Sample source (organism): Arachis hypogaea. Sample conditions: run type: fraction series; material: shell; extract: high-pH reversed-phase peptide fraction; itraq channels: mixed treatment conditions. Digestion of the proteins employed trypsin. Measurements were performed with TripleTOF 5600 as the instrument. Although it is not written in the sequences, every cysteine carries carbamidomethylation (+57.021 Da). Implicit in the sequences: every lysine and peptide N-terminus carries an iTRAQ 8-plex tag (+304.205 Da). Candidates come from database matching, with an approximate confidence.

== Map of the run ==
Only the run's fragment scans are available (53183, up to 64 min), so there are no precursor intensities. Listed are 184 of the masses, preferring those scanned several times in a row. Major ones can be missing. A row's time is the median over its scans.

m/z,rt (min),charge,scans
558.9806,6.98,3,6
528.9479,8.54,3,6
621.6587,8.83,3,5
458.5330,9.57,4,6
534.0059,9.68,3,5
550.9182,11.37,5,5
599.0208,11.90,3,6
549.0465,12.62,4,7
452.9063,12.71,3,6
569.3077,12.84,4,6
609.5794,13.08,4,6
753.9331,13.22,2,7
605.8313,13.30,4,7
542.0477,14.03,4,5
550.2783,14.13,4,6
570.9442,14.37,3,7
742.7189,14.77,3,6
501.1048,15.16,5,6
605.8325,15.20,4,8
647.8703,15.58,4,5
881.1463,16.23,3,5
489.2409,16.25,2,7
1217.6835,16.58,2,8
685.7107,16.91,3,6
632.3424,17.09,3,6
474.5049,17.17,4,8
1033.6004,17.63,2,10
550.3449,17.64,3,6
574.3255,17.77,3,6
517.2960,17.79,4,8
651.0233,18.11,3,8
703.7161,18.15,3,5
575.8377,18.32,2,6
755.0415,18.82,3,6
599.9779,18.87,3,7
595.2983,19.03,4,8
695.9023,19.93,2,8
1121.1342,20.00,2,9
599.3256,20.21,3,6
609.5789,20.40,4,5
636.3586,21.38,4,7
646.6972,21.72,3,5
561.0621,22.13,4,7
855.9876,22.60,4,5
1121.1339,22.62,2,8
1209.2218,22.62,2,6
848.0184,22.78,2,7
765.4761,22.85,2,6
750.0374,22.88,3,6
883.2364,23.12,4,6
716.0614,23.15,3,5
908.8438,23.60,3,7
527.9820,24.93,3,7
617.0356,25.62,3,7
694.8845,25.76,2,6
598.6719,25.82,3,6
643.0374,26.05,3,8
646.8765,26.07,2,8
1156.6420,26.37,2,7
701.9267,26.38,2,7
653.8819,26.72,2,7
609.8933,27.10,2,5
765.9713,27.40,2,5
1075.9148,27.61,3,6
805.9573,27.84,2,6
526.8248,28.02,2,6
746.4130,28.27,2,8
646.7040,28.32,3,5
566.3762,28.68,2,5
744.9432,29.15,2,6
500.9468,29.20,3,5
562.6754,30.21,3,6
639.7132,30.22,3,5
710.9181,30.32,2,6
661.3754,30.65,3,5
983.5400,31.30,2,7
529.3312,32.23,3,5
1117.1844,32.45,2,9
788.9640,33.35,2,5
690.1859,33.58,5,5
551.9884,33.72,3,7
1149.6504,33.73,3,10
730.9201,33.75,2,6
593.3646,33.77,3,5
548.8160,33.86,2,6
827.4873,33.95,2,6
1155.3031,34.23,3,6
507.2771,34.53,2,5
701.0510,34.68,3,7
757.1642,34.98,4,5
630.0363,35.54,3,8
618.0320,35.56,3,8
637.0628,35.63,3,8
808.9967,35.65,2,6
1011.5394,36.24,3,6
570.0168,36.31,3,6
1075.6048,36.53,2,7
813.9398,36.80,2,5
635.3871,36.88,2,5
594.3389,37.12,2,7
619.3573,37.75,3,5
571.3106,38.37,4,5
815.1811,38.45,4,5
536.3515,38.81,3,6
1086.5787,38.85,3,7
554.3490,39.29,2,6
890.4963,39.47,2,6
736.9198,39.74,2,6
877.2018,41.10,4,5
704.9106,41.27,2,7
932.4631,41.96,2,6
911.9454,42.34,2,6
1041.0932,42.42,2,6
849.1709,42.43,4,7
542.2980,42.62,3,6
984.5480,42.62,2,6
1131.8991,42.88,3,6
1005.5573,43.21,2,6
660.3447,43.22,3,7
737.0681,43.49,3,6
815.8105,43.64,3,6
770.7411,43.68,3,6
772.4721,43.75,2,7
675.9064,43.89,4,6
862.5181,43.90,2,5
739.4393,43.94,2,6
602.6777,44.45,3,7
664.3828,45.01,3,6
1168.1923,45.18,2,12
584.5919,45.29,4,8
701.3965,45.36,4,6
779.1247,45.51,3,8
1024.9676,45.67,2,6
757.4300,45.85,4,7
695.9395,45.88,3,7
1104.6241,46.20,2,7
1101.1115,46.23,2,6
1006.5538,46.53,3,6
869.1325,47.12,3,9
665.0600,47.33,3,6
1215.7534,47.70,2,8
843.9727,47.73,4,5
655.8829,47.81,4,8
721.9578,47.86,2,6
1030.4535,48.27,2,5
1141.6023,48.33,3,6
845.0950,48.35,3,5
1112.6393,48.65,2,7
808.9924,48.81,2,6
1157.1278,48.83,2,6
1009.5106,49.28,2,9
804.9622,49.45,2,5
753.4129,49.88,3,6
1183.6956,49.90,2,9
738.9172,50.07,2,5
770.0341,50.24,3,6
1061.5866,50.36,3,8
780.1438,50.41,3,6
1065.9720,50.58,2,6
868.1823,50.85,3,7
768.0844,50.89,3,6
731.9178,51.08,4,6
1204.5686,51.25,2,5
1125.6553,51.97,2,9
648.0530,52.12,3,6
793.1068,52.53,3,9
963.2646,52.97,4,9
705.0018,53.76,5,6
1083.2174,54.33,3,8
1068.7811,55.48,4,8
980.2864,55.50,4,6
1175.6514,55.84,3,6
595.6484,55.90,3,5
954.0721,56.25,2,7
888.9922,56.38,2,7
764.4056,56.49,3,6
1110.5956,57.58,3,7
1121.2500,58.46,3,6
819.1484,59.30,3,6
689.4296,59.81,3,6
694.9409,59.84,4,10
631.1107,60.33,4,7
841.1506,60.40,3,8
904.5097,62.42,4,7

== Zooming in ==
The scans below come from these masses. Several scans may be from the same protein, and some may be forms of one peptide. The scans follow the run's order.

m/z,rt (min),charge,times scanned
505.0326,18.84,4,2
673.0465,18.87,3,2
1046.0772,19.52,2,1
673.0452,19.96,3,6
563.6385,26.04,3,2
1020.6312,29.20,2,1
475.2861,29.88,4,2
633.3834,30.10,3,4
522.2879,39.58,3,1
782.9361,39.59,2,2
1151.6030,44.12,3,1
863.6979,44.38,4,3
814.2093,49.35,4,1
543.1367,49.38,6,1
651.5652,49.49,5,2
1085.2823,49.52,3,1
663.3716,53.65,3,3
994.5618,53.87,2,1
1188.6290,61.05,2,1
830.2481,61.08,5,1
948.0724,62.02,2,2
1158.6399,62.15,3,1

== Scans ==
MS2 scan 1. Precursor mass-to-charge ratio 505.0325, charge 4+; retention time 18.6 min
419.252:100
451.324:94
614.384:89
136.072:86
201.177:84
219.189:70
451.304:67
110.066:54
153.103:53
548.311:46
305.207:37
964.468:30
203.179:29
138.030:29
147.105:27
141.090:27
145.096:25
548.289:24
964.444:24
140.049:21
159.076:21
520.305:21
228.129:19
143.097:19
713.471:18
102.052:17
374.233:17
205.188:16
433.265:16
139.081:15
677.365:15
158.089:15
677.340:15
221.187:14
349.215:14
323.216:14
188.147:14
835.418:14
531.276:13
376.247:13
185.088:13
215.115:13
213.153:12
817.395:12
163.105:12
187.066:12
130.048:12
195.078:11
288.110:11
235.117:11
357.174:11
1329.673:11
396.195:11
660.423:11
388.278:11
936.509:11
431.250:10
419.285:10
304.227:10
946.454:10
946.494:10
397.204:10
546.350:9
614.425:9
Matched peaks:
| m/z | ion |
|---|---|
| 451.324 | y1+ |
| 614.384 | y2+ |
| 419.252 | b1+ |
| 548.289 | b2+ |
| 677.340 | b3+ |
| 835.418 | b5+ |
| 964.444 | b6+ |
| 531.276 | b2-NH3+ |
| 817.395 | b5-H2O+ |
| 946.454 | b6-H2O+ |
| 520.305 | a2+ |
| 357.174 | int(EIN) |
Interpretation: NEETGEINIVYK
Probability: 99%
From: Sigma 54 modulation/S30EA ribosomal protein C-terminal domain-containing protein (Ahy_A10g048942, A0A445B6D1)

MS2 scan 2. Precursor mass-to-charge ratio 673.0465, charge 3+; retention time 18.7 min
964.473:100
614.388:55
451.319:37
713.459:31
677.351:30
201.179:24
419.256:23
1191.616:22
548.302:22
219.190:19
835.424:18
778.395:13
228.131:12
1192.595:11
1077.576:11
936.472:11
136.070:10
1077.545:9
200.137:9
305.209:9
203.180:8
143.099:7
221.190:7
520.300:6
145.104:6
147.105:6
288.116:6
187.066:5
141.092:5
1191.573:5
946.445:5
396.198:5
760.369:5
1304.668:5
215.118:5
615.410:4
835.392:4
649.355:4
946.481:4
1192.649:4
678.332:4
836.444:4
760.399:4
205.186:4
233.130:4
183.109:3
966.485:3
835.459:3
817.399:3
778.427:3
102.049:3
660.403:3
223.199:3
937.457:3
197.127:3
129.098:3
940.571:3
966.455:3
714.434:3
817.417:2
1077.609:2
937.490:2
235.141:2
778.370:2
The same neutral mass as scan 1, in a different charge state and at about the same time. The peaks in common include that scan's b1+, b2+, b3+, b5+, y1+ and y2+.
Matched peaks:
| m/z | ion |
|---|---|
| 451.319 | y1+ |
| 614.388 | y2+ |
| 713.459 | y3+ |
| 940.571 | y5+ |
| 419.256 | b1+ |
| 548.302 | b2+ |
| 677.351 | b3+ |
| 778.395 | b4+ |
| 835.424 | b5+ |
| 964.473 | b6+ |
| 1077.545 | b7+ |
| 1191.573 | b8+ |
| 1304.668 | b9+ |
| 760.369 | b4-H2O+ |
| 817.399 | b5-H2O+ |
| 946.445 | b6-H2O+ |
| 520.300 | a2+ |
| 649.355 | a3+ |
Interpretation: NEETGEINIVYK
Probability: 99%
From: Sigma 54 modulation/S30EA ribosomal protein C-terminal domain-containing protein (Ahy_A10g048942, A0A445B6D1)

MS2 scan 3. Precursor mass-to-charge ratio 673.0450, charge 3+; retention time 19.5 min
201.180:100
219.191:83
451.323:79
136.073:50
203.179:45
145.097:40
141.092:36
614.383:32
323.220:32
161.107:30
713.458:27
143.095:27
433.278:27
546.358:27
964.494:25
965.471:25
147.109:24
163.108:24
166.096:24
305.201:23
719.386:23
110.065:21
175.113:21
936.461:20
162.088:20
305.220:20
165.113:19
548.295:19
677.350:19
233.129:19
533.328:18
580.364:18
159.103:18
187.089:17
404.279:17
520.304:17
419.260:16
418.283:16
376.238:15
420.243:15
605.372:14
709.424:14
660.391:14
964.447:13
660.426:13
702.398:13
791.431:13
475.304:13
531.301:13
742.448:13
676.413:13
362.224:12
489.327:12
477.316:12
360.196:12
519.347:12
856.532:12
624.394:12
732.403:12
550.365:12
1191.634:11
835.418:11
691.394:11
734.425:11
The same precursor as scan 2. Shared peaks include scan 2's b1+, b2+, b3+, b5+, y1+, y2+ and y3+.
Matched peaks:
| m/z | ion |
|---|---|
| 451.323 | y1+ |
| 614.383 | y2+ |
| 713.458 | y3+ |
| 419.260 | b1+ |
| 548.295 | b2+ |
| 677.350 | b3+ |
| 835.418 | b5+ |
| 964.447 | b6+ |
| 791.431 | y11-NH3++ |
| 520.304 | a2+ |
| 936.461 | a6+ |
Interpretation: NEETGEINIVYK
Probability: 99%
From: Sigma 54 modulation/S30EA ribosomal protein C-terminal domain-containing protein (Ahy_A10g048942, A0A445B6D1)

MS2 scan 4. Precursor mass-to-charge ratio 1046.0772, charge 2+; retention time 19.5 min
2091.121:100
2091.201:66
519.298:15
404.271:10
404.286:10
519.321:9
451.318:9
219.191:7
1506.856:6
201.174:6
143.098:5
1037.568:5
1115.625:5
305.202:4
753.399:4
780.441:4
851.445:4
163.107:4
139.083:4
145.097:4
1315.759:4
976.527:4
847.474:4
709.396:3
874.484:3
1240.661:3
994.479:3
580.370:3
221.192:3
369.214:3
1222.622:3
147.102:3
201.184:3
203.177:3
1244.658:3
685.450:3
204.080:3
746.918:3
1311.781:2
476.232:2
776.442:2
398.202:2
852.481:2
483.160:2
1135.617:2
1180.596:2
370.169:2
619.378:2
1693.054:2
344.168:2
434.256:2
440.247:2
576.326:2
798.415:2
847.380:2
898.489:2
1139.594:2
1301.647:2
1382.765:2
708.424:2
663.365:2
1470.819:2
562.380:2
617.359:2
Matched peaks:
| m/z | ion |
|---|---|
| 451.318 | y1+ |
| 580.370 | y2+ |
| 709.396 | y3+ |
| 780.441 | y4+ |
| 404.286 | b1+ |
| 519.298 | b2+ |
| 576.326 | b3+ |
| 663.365 | b4+ |
| 776.442 | b5+ |
| 847.474 | b6+ |
| 976.527 | b7+ |
| 1139.594 | b8+ |
| 1222.622 | b9-H2O+ |
Interpretation: VN(+0.98)GSLAEYTAAEEK
Probability: 99%
From: Enoyl reductase (ER) domain-containing protein (Ahy_A06g029967, A0A445CUR8)

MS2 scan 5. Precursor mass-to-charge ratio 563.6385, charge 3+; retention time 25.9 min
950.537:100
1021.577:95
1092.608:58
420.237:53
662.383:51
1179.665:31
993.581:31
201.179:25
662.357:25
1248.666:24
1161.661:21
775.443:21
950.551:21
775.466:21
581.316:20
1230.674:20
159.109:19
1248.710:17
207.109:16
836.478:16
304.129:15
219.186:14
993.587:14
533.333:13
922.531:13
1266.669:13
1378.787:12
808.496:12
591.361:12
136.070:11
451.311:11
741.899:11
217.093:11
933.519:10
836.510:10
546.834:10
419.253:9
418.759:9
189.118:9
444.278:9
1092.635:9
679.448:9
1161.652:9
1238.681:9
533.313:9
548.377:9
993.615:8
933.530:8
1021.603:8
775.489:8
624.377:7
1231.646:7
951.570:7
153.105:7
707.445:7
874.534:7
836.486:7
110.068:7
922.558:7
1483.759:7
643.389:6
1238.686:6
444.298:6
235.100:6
Matched peaks:
| m/z | ion |
|---|---|
| 707.445 | b3+ |
| 836.486 | b4+ |
| 950.537 | b5+ |
| 1021.577 | b6+ |
| 1092.608 | b7+ |
| 1179.665 | b8+ |
| 1266.669 | b9+ |
| 591.361 | b2-NH3+ |
| 933.519 | b5-NH3+ |
| 1161.652 | b8-H2O+ |
| 581.316 | b8-H2O++ |
| 1248.666 | b9-H2O+ |
| 1483.759 | b11-NH3+ |
| 741.899 | b11-H2O++ |
| 679.448 | a3+ |
| 808.496 | a4+ |
| 993.581 | a6+ |
| 1238.681 | a9+ |
Interpretation: RFVENAASSFSVA
Probability: 99%
From: 23 kDa subunit of oxygen evolving system of photosystem II (Ahy_A07g031437, A0A445C3W5)

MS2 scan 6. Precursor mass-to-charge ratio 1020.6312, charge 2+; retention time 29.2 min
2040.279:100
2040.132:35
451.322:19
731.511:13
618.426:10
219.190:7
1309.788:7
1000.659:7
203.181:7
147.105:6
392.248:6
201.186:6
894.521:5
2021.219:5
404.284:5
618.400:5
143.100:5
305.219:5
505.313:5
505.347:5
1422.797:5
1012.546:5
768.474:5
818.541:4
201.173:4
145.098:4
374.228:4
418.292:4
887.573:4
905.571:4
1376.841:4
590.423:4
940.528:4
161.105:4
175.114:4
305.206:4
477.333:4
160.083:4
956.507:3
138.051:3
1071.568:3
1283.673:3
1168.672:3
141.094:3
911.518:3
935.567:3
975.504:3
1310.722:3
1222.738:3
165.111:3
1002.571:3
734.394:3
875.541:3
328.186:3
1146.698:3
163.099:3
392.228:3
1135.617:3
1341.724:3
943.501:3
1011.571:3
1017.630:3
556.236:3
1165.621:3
Matched peaks:
| m/z | ion |
|---|---|
| 451.322 | y1+ |
| 894.521 | y5+ |
| 1422.797 | y10+ |
| 392.248 | b1+ |
| 618.426 | b3+ |
| 731.511 | b4+ |
| 818.541 | b5+ |
| 905.571 | b6+ |
| 1146.698 | b8+ |
| 887.573 | b6-H2O+ |
| 1000.659 | b7-H2O+ |
| 477.333 | a2+ |
| 590.423 | a3+ |
Interpretation: SLLLSSIQTENVK
Probability: 99%
From: Mitogen-activated protein kinase (Ahy_B03g061716, A0A444ZRX3)

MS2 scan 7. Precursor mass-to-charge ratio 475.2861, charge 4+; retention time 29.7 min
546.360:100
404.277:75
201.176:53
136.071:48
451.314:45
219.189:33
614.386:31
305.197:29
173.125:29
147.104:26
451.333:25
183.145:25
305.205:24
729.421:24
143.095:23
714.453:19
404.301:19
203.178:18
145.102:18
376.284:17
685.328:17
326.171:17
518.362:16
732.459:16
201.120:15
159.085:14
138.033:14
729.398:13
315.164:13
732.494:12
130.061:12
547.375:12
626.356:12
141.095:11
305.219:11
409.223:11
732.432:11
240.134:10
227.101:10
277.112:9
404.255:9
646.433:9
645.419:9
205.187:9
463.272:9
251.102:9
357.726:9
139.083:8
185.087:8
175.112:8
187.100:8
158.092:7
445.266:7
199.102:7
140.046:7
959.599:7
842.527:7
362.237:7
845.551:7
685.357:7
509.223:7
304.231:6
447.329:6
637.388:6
Matched peaks:
| m/z | ion |
|---|---|
| 451.314 | y1+ |
| 614.386 | y2+ |
| 729.398 | y3+ |
| 404.277 | b1+ |
| 546.360 | b3+ |
| 645.419 | b4+ |
| 732.459 | b5+ |
| 845.551 | b6+ |
| 959.599 | b7+ |
| 714.453 | b5-H2O+ |
| 376.284 | a1+ |
| 447.329 | a2+ |
| 518.362 | a3+ |
| 326.171 | int(PID) |
Interpretation: VAAVSLNPIDYK
Probability: 99%
From: Enoyl reductase (ER) domain-containing protein (Ahy_A06g029967, A0A445CUR8)

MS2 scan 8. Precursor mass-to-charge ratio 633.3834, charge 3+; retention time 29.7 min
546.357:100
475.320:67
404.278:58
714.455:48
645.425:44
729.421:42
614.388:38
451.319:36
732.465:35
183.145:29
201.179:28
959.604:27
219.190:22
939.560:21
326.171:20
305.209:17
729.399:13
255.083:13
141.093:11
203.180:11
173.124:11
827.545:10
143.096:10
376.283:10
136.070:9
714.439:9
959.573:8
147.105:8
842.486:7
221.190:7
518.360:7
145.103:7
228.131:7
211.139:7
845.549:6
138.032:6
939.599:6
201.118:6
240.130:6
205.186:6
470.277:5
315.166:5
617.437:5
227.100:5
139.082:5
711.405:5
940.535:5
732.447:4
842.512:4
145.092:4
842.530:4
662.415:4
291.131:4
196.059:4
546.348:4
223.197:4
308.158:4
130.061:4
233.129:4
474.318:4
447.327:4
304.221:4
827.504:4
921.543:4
Same neutral mass as scan 7, at another charge and at about the same time. The peaks in common include scan 7's b1+, b3+, b4+, b5+, b6+, y1+, y2+ and y3+.
Matched peaks:
| m/z | ion |
|---|---|
| 451.319 | y1+ |
| 614.388 | y2+ |
| 729.399 | y3+ |
| 842.486 | y4+ |
| 939.560 | y5+ |
| 470.277 | y5++ |
| 404.278 | b1+ |
| 475.320 | b2+ |
| 546.357 | b3+ |
| 645.425 | b4+ |
| 732.447 | b5+ |
| 845.549 | b6+ |
| 959.573 | b7+ |
| 711.405 | y3-H2O+ |
| 921.543 | y5-H2O+ |
| 714.439 | b5-H2O+ |
| 827.545 | b6-H2O+ |
| 376.283 | a1+ |
| 447.327 | a2+ |
| 518.360 | a3+ |
| 315.166 | int(SLN) |
| 326.171 | int(PID) |
Interpretation: VAAVSLNPIDYK
Probability: 99%
From: Enoyl reductase (ER) domain-containing protein (Ahy_A06g029967, A0A445CUR8)

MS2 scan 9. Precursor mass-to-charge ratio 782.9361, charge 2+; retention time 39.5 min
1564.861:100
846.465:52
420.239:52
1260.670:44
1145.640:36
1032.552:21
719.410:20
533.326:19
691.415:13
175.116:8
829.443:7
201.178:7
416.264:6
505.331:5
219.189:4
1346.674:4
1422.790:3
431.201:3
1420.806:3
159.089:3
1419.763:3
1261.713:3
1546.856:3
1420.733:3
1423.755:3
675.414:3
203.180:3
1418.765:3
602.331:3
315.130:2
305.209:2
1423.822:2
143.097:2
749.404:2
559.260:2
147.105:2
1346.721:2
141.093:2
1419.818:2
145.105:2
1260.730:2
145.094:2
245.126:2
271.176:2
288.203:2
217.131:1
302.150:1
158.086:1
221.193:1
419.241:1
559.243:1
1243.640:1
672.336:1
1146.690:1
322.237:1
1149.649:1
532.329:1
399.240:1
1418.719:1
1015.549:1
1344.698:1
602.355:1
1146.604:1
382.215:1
Matched peaks:
| m/z | ion |
|---|---|
| 175.116 | y1+ |
| 288.203 | y2+ |
| 416.264 | y3+ |
| 602.331 | y5+ |
| 749.404 | y6+ |
| 846.465 | y7+ |
| 1032.552 | y8+ |
| 1145.640 | y9+ |
| 420.239 | b1+ |
| 533.326 | b2+ |
| 719.410 | b3+ |
| 271.176 | y2-NH3+ |
| 399.240 | y3-NH3+ |
| 505.331 | a2+ |
| 691.415 | a3+ |
| 1564.861 | precursor+ |
| 302.150 | int(PFG) |
| 315.130 | int(GEQ) |
| 672.336 | int(PFGEQL) |
Interpretation: DLWPFGEQLR
Probability: 99%
From: phosphoenolpyruvate carboxylase (Ahy_A07g037253, A0A445CI83)

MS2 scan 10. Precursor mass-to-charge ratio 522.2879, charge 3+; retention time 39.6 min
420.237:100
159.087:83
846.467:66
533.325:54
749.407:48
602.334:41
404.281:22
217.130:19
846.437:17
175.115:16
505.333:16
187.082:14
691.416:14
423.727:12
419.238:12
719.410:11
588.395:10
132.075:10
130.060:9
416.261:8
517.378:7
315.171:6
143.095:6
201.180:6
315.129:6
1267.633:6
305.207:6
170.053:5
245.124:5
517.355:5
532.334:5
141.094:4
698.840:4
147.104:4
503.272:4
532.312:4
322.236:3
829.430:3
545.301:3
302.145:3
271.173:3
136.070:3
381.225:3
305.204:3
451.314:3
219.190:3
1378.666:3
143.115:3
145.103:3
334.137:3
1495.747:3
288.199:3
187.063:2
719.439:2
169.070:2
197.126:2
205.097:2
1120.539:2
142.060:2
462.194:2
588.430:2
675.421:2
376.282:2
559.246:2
Same neutral mass as scan 9, in a different charge state and at about the same time. Recurring here: scan 9's b1+, b2+, b3+, y2+, y3+, y5+ and y6+.
Matched peaks:
| m/z | ion |
|---|---|
| 288.199 | y2+ |
| 416.261 | y3+ |
| 545.301 | y4+ |
| 602.334 | y5+ |
| 749.407 | y6+ |
| 846.437 | y7+ |
| 423.727 | y7++ |
| 420.237 | b1+ |
| 533.325 | b2+ |
| 719.410 | b3+ |
| 271.173 | y2-NH3+ |
| 829.430 | y7-NH3+ |
| 505.333 | a2+ |
| 691.416 | a3+ |
| 205.097 | int(FG) |
| 315.129 | int(GEQ) |
| 334.137 | int(FGE) |
| 462.194 | int(FGEQ) |
Interpretation: DLWPFGEQLR
Probability: 99%
From: phosphoenolpyruvate carboxylase (Ahy_A07g037253, A0A445CI83)

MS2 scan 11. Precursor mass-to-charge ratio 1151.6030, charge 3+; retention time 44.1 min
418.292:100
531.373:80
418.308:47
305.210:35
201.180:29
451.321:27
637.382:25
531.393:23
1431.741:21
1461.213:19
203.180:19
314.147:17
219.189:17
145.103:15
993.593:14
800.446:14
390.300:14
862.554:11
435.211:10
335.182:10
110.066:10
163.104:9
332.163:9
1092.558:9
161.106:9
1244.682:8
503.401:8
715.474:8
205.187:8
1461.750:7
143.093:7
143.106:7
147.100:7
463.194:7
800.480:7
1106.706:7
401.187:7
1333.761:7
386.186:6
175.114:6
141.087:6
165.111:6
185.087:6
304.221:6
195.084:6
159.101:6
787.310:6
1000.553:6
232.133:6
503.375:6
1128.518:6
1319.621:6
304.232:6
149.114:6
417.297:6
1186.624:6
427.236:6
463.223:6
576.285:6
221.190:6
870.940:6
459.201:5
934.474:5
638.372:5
Matched peaks:
| m/z | ion |
|---|---|
| 451.321 | y1+ |
| 637.382 | y3+ |
| 800.446 | y4+ |
| 1000.553 | y6+ |
| 1186.624 | y8+ |
| 418.292 | b1+ |
| 531.373 | b2+ |
| 715.474 | b4+ |
| 993.593 | b6+ |
| 390.300 | a1+ |
| 314.147 | int(PSF-H2O) |
| 332.163 | int(PSF) |
| 576.285 | int(PSFMI) |
| 305.210 | whole tag |
Interpretation: IIPSFMIQGGDFTHGNGMGGESIYGEK with an M+2 precursor
Probability: 50%
Close rivals: IIPSFMIQGGDFTHGN(+0.98)GMGGESIYGEK with an M+1 precursor (40%); other (10%)
Either deamidation, or the instrument picked a heavier isotope.
From: Peptidyl-prolyl cis-trans isomerase (Ahy_A01g004413, A0A445EW07)

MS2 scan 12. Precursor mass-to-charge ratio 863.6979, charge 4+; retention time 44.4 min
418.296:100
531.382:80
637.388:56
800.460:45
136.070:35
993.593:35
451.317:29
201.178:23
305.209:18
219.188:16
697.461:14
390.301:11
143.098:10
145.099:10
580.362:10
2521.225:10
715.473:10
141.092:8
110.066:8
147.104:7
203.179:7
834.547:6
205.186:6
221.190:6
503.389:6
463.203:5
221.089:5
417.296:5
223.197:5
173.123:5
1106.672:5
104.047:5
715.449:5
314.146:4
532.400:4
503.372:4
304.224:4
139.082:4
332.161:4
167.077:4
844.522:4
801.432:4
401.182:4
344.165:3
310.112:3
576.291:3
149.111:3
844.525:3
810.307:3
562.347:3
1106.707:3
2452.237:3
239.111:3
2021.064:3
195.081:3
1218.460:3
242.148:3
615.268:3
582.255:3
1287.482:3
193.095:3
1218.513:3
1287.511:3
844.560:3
Matched peaks:
| m/z | ion |
|---|---|
| 451.317 | y1+ |
| 580.362 | y2+ |
| 637.388 | y3+ |
| 800.460 | y4+ |
| 418.296 | b1+ |
| 531.382 | b2+ |
| 715.473 | b4+ |
| 993.593 | b6+ |
| 1106.672 | b7+ |
| 2021.064 | b16+ |
| 562.347 | y2-H2O+ |
| 697.461 | b4-H2O+ |
| 844.522 | b5-H2O+ |
| 2521.225 | b22-H2O+ |
| 390.301 | a1+ |
| 503.389 | a2+ |
| 332.161 | int(PSF) |
| 463.203 | int(PSFM) |
| 576.291 | int(PSFMI) |
Interpretation: IIPSFMIQGGDFTHGN(+0.98)GMGGESIYGEK
Probability: 65%
Close rivals: IIPSFMIQGGDFTHGNGMGGESIYGEK with an M+1 precursor (25%); other (10%)
From: Peptidyl-prolyl cis-trans isomerase (Ahy_A01g004413, A0A445EW07)

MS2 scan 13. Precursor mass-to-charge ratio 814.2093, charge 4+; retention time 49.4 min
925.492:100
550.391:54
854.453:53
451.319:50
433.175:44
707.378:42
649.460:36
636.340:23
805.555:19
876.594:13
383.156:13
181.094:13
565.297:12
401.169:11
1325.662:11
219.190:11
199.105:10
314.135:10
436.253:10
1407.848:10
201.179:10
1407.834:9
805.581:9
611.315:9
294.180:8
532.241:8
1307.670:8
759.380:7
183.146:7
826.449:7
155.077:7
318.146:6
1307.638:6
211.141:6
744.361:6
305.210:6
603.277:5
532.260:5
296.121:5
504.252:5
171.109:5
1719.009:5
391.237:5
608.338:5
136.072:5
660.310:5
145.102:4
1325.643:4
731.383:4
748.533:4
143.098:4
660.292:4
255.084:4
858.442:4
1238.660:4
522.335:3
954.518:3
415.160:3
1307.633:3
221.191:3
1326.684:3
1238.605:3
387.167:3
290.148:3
Matched peaks:
| m/z | ion |
|---|---|
| 451.319 | y1+ |
| 550.391 | y2+ |
| 649.460 | y3+ |
| 748.533 | y4+ |
| 805.555 | y5+ |
| 876.594 | y6+ |
| 1407.834 | y11+ |
| 1719.009 | y14+ |
| 436.253 | b1+ |
| 565.297 | b2+ |
| 636.340 | b3+ |
| 707.378 | b4+ |
| 854.453 | b5+ |
| 925.492 | b6+ |
| 1238.605 | b9+ |
| 1325.643 | b10+ |
| 1307.633 | b10-H2O+ |
| 608.338 | a3+ |
| 826.449 | a5+ |
| 314.135 | int(PTD) |
| 318.146 | int(PGY) |
| 401.169 | int(PTDS) |
| 433.175 | int(PGYD) |
| 522.335 | int(PLPTI) |
Interpretation: MEAAFAPTDSPLPTIPGYDVAGVVVK
Probability: 99%
From: Enoyl reductase (ER) domain-containing protein (Ahy_A06g029967, A0A445CUR8)

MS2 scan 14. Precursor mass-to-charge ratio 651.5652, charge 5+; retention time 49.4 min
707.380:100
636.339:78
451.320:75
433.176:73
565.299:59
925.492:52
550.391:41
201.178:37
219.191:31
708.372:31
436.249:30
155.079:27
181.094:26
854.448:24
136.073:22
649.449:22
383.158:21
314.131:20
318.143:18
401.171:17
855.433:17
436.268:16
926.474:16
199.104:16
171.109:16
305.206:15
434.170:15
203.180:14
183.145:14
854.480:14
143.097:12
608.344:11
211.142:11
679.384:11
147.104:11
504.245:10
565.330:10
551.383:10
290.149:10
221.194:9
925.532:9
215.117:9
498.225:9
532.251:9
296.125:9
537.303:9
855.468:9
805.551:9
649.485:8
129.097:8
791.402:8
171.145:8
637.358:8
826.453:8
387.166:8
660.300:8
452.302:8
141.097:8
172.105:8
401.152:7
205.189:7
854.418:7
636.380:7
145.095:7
Same neutral mass as scan 13, at another charge and at about the same time. The peaks in common include that scan's b3+, b4+, b5+, b6+, y1+, y2+, y3+ and y5+.
Matched peaks:
| m/z | ion |
|---|---|
| 451.320 | y1+ |
| 550.391 | y2+ |
| 649.449 | y3+ |
| 805.551 | y5+ |
| 436.249 | b1+ |
| 565.299 | b2+ |
| 636.339 | b3+ |
| 707.380 | b4+ |
| 854.448 | b5+ |
| 925.492 | b6+ |
| 537.303 | a2+ |
| 608.344 | a3+ |
| 679.384 | a4+ |
| 826.453 | a5+ |
| 290.149 | int(AAF) |
| 401.171 | int(PTDS) |
| 433.176 | int(PGYD) |
| 498.225 | int(PTDSP) |
Interpretation: MEAAFAPTDSPLPTIPGYDVAGVVVK
Probability: 90%
From: Enoyl reductase (ER) domain-containing protein (Ahy_A06g029967, A0A445CUR8)

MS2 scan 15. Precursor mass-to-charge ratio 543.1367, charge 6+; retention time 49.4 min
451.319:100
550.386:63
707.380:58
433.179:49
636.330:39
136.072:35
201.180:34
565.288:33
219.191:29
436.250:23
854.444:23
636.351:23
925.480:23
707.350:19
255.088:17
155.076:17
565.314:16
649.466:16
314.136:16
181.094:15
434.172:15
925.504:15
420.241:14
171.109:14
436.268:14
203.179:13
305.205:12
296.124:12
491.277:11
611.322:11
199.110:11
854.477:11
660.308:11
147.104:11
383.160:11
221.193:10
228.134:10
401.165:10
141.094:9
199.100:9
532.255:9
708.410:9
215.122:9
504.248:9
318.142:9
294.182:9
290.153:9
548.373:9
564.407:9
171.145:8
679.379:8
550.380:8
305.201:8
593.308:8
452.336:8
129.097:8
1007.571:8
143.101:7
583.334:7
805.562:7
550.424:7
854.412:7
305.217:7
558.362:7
Same neutral mass as scan 14, at another charge and at about the same time. Shared peaks include scan 14's b1+, b2+, b3+, b4+, b5+, b6+, y1+ and y2+.
Matched peaks:
| m/z | ion |
|---|---|
| 451.319 | y1+ |
| 550.386 | y2+ |
| 649.466 | y3+ |
| 436.250 | b1+ |
| 565.288 | b2+ |
| 636.330 | b3+ |
| 707.380 | b4+ |
| 854.444 | b5+ |
| 925.480 | b6+ |
| 679.379 | a4+ |
| 228.134 | int(VAG) |
| 290.153 | int(AAF) |
| 296.124 | int(PTD-H2O) |
| 314.136 | int(PTD) |
| 401.165 | int(PTDS) |
Interpretation: MEAAFAPTDSPLPTIPGYDVAGVVVK
Probability: 90%
From: Enoyl reductase (ER) domain-containing protein (Ahy_A06g029967, A0A445CUR8)

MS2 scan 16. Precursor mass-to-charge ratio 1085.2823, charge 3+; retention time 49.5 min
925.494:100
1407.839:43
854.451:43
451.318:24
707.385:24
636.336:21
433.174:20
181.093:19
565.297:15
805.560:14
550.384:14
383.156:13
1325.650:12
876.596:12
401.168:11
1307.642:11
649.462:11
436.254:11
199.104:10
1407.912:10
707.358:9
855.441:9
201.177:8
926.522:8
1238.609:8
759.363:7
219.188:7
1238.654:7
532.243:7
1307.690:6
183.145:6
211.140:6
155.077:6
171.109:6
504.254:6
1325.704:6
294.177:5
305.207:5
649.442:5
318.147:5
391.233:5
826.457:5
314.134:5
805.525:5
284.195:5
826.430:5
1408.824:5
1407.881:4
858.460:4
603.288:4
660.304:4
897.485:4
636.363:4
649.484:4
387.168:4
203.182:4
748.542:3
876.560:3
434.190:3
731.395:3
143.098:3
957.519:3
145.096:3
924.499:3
The same neutral mass as scan 13, in a different charge state and at about the same time. Shared peaks include that scan's b10+, y1+, y2+, y3+, y4+, y5+, y6+ and y11+.
Matched peaks:
| m/z | ion |
|---|---|
| 451.318 | y1+ |
| 550.384 | y2+ |
| 649.462 | y3+ |
| 748.542 | y4+ |
| 805.560 | y5+ |
| 876.596 | y6+ |
| 1407.839 | y11+ |
| 436.254 | b1+ |
| 565.297 | b2+ |
| 636.336 | b3+ |
| 707.358 | b4+ |
| 854.451 | b5+ |
| 925.494 | b6+ |
| 1238.609 | b9+ |
| 1325.650 | b10+ |
| 1307.642 | b10-H2O+ |
| 897.485 | a6+ |
| 314.134 | int(PTD) |
| 318.147 | int(PGY) |
| 401.168 | int(PTDS) |
| 433.174 | int(PGYD) |
| 532.243 | int(PGYDV) |
Interpretation: MEAAFAPTDSPLPTIPGYDVAGVVVK
Probability: 99%
From: Enoyl reductase (ER) domain-containing protein (Ahy_A06g029967, A0A445CUR8)

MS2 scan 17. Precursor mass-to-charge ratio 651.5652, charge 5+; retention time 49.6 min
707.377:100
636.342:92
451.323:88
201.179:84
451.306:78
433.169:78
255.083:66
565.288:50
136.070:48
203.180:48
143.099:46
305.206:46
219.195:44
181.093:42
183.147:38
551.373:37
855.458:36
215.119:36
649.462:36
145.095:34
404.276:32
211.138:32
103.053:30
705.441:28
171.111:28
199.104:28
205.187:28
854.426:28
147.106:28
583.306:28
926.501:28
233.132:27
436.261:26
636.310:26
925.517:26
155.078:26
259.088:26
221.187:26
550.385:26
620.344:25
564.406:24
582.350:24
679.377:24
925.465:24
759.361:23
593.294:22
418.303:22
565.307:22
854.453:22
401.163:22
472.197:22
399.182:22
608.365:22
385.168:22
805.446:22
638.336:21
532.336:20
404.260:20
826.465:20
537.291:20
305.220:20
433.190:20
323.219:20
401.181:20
The same precursor as scan 14 and at about the same time. Shared peaks include that scan's b1+, b2+, b3+, b4+, y1+, y2+ and y3+.
Matched peaks:
| m/z | ion |
|---|---|
| 451.323 | y1+ |
| 550.385 | y2+ |
| 649.462 | y3+ |
| 436.261 | b1+ |
| 565.288 | b2+ |
| 636.342 | b3+ |
| 707.377 | b4+ |
| 854.426 | b5+ |
| 925.465 | b6+ |
| 537.291 | a2+ |
| 679.377 | a4+ |
Interpretation: MEAAFAPTDSPLPTIPGYDVAGVVVK
Probability: 90%
From: Enoyl reductase (ER) domain-containing protein (Ahy_A06g029967, A0A445CUR8)

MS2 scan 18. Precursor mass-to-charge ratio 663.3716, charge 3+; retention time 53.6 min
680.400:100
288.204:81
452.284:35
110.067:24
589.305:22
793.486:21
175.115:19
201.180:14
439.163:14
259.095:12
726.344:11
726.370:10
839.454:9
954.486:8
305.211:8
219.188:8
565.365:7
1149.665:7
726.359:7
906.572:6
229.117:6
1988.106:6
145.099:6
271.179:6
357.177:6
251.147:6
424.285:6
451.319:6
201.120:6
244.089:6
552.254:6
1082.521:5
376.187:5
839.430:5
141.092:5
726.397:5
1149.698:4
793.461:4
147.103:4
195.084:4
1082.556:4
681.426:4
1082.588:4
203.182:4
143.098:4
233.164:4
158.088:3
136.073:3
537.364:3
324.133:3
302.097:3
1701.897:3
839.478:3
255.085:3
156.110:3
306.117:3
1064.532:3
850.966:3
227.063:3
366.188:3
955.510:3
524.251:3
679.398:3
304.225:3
Matched peaks:
| m/z | ion |
|---|---|
| 175.115 | y1+ |
| 288.204 | y2+ |
| 589.305 | y5+ |
| 726.359 | y6+ |
| 839.430 | y7+ |
| 954.486 | y8+ |
| 1082.521 | y9+ |
| 452.284 | b1+ |
| 565.365 | b2+ |
| 680.400 | b3+ |
| 793.486 | b4+ |
| 906.572 | b5+ |
| 1149.665 | b7+ |
| 271.179 | y2-NH3+ |
| 1064.532 | y9-H2O+ |
| 424.285 | a1+ |
| 537.364 | a2+ |
| 324.133 | int(HGE) |
| 357.177 | int(LQD) |
| 439.163 | int(HGED) |
Interpretation: FLDILQDLHGEDLR
Probability: 50%
Close rivals: FLDILQDLHGEDIR (50%)
Leucine and isoleucine cannot be told apart here.
From: phosphoenolpyruvate carboxylase (Ahy_A07g037253, A0A445CI83)

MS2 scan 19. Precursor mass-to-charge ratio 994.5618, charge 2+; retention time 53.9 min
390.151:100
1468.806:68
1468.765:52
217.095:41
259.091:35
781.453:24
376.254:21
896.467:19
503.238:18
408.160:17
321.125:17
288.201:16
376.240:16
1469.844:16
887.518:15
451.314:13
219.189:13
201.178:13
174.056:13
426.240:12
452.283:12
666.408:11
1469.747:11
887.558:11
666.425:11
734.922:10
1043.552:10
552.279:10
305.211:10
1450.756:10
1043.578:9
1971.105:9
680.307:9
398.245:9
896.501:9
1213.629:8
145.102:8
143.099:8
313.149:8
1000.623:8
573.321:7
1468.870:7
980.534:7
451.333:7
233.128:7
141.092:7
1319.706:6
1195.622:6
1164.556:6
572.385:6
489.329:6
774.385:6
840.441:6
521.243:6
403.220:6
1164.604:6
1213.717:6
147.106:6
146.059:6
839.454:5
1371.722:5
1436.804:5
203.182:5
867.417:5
Matched peaks:
| m/z | ion |
|---|---|
| 288.201 | y2+ |
| 1195.622 | y10+ |
| 452.283 | b1+ |
| 305.211 | whole tag |
Interpretation: FLDILQDLHGEDLR
Probability: 30%
Close rivals: FLDILQDLHGEDIR (30%); TFIDDEELGRGK (5%); other (35%)
From: phosphoenolpyruvate carboxylase (Ahy_A07g037253, A0A445CI83), if the peptide is right

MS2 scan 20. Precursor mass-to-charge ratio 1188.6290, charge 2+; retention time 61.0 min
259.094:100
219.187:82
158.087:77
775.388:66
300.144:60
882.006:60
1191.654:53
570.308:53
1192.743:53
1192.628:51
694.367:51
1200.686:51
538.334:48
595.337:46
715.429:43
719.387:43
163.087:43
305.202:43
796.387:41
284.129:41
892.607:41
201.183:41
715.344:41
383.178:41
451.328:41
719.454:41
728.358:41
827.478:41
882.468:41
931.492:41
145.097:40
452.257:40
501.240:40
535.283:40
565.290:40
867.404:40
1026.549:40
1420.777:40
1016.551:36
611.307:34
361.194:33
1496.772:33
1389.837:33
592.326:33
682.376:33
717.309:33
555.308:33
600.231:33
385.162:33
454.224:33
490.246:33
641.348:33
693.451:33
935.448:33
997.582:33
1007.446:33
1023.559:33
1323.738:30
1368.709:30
Matched peaks: no assignments
Interpretation: no reliable match

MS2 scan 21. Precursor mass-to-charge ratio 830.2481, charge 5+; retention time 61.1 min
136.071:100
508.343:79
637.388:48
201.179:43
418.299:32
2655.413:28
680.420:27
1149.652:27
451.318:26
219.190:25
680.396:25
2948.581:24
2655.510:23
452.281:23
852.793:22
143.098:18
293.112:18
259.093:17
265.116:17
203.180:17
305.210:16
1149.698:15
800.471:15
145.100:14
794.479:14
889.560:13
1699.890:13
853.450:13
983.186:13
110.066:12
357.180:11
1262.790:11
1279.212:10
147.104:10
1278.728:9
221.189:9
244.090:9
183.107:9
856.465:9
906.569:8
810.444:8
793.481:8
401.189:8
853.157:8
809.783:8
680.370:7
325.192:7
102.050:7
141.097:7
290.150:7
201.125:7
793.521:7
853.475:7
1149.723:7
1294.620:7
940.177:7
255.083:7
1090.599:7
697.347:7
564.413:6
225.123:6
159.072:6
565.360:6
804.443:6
Matched peaks:
| m/z | ion |
|---|---|
| 451.318 | y1+ |
| 508.343 | y2+ |
| 637.388 | y3+ |
| 452.281 | b1+ |
| 565.360 | b2+ |
| 680.396 | b3+ |
| 793.481 | b4+ |
| 906.569 | b5+ |
| 1149.652 | b7+ |
| 809.783 | b18+++ |
| 852.793 | b19+++ |
| 2655.413 | b20+ |
| 940.177 | b21+++ |
| 983.186 | b22+++ |
| 357.180 | int(LQD) |
Interpretation: FLDILQDLHGEDLRETVQEVYELSAEYEGK
Probability: 90%
From: phosphoenolpyruvate carboxylase (Ahy_A07g037253, A0A445CI83)

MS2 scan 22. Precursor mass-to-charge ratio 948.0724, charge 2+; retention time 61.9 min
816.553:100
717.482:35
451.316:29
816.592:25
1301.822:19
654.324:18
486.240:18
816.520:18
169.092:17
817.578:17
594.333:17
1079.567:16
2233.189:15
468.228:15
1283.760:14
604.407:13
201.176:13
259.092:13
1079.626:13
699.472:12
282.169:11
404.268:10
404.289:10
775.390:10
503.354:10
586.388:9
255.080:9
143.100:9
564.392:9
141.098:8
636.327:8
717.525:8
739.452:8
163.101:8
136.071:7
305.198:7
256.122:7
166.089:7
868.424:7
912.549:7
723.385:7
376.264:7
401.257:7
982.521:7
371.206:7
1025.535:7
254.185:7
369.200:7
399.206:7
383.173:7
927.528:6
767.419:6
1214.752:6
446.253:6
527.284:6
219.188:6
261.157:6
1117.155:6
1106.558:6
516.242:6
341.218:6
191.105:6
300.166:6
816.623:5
Matched peaks:
| m/z | ion |
|---|---|
| 166.089 | y1+ |
| 594.333 | y5+ |
| 982.521 | y9+ |
| 1079.567 | y10+ |
| 404.289 | b1+ |
| 503.354 | b2+ |
| 604.407 | b3+ |
| 717.482 | b4+ |
| 816.553 | b5+ |
| 1214.752 | b9+ |
| 586.388 | b3-H2O+ |
| 699.472 | b4-H2O+ |
| 1283.760 | b10-H2O+ |
| 399.206 | int(PPGF) |
| 486.240 | int(PPGFS) |
Interpretation: VVTIVPPGFSPAIFF
Probability: 99%
From: a variant or close relative of Enoyl reductase (ER) domain-containing protein (Ahy_A06g029967, A0A445CUR8)

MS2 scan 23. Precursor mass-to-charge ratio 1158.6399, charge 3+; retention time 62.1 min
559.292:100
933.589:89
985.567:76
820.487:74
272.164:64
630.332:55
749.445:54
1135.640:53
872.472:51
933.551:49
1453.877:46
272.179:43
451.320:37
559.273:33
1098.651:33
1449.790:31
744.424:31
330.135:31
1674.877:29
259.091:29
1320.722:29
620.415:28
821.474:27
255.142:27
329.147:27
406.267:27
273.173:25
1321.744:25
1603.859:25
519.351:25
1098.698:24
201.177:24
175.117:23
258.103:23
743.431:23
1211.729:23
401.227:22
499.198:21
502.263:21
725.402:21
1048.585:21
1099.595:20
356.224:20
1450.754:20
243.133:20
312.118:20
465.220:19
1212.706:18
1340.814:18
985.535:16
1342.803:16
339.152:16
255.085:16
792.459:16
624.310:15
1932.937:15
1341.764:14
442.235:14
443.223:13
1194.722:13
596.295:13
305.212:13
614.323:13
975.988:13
Matched peaks:
| m/z | ion |
|---|---|
| 175.117 | y1+ |
| 272.179 | y2+ |
| 401.227 | y3+ |
| 502.263 | y4+ |
| 559.292 | y5+ |
| 630.332 | y6+ |
| 872.472 | y8+ |
| 985.535 | y9+ |
| 1098.651 | y10+ |
| 1211.729 | y11+ |
| 406.267 | b1+ |
| 519.351 | b2+ |
| 749.445 | b4+ |
| 820.487 | b5+ |
| 933.551 | b6+ |
| 1048.585 | b7+ |
| 1135.640 | b8+ |
| 1320.722 | b10+ |
| 255.142 | y2-NH3+ |
| 725.402 | y7-H2O+ |
| 1603.859 | b13-H2O+ |
| 1674.877 | b14-H2O+ |
| 1932.937 | b16-NH3+ |
| 329.147 | int(QEA) |
| 356.224 | int(LEL) |
| 442.235 | int(QEAL) |
Interpretation: TLTEALN(+0.98)SGQEATAQEALELLIELAGTEPR
Probability: 90%
From: Mitogen-activated protein kinase (Ahy_B03g061716, A0A444ZRX3)

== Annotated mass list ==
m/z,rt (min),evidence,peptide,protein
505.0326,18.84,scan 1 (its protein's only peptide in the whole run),NEETGEINIVYK,Sigma 54 modulation/S30EA ribosomal protein C-terminal domain-containing protein (A0A445B6D1) (rests on one peptide)
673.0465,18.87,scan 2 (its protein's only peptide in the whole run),NEETGEINIVYK,Sigma 54 modulation/S30EA ribosomal protein C-terminal domain-containing protein (A0A445B6D1) (rests on one peptide)
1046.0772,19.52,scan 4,VN(+0.98)GSLAEYTAAEEK,Enoyl reductase (ER) domain-containing protein (A0A445CUR8)
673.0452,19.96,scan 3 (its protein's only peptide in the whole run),NEETGEINIVYK,Sigma 54 modulation/S30EA ribosomal protein C-terminal domain-containing protein (A0A445B6D1) (rests on one peptide)
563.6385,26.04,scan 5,RFVENAASSFSVA,23 kDa subunit of oxygen evolving system of photosystem II (A0A445C3W5)
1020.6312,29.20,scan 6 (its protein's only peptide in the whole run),SLLLSSIQTENVK,Mitogen-activated protein kinase (A0A444ZRX3) (rests on one peptide)
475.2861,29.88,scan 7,VAAVSLNPIDYK,Enoyl reductase (ER) domain-containing protein (A0A445CUR8)
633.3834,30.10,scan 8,VAAVSLNPIDYK,Enoyl reductase (ER) domain-containing protein (A0A445CUR8)
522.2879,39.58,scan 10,DLWPFGEQLR,phosphoenolpyruvate carboxylase (A0A445CI83)
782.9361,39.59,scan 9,DLWPFGEQLR,phosphoenolpyruvate carboxylase (A0A445CI83)
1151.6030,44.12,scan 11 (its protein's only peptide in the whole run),IIPSFMIQGGDFTHGNGMGGESIYGEK with an M+2 precursor (uncertain),Peptidyl-prolyl cis-trans isomerase (A0A445EW07) (rests on one peptide)
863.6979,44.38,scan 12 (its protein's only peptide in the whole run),IIPSFMIQGGDFTHGN(+0.98)GMGGESIYGEK (modification uncertain),Peptidyl-prolyl cis-trans isomerase (A0A445EW07) (rests on one peptide)
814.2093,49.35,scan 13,MEAAFAPTDSPLPTIPGYDVAGVVVK,Enoyl reductase (ER) domain-containing protein (A0A445CUR8)
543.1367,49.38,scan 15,MEAAFAPTDSPLPTIPGYDVAGVVVK,Enoyl reductase (ER) domain-containing protein (A0A445CUR8)
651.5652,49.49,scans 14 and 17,MEAAFAPTDSPLPTIPGYDVAGVVVK,Enoyl reductase (ER) domain-containing protein (A0A445CUR8)
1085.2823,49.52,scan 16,MEAAFAPTDSPLPTIPGYDVAGVVVK,Enoyl reductase (ER) domain-containing protein (A0A445CUR8)
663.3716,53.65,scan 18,FLDILQDLHGEDLR (I or L uncertain),phosphoenolpyruvate carboxylase (A0A445CI83)
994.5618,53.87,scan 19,FLDILQDLHGEDLR (only a guess),"phosphoenolpyruvate carboxylase (A0A445CI83), if the peptide is right"
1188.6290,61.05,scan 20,unknown,-
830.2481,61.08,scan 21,FLDILQDLHGEDLRETVQEVYELSAEYEGK,phosphoenolpyruvate carboxylase (A0A445CI83)
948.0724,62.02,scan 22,VVTIVPPGFSPAIFF,a variant or close relative of Enoyl reductase (ER) domain-containing protein (A0A445CUR8)
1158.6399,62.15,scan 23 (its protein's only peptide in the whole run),TLTEALN(+0.98)SGQEATAQEALELLIELAGTEPR,Mitogen-activated protein kinase (A0A444ZRX3) (rests on one peptide)

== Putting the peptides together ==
- Scans 4, 7, 8, 13, 14, 15, 16, 17 and 22: 4 peptides of Enoyl reductase (ER) domain-containing protein (Ahy_A06g029967, A0A445CUR8) or of its close relatives.
- Scans 6 and 23: 2 peptides of Mitogen-activated protein kinase (Ahy_B03g061716, A0A444ZRX3). These scans cover residues 106-118 and 236-265 of its 1407 residues.
- Scans 9, 10, 18 and 21: 3 peptides of phosphoenolpyruvate carboxylase (Ahy_A07g037253, A0A445CI83). These scans cover residues 41-70 and 871-880 of its 992 residues. Scan 19 may belong here too.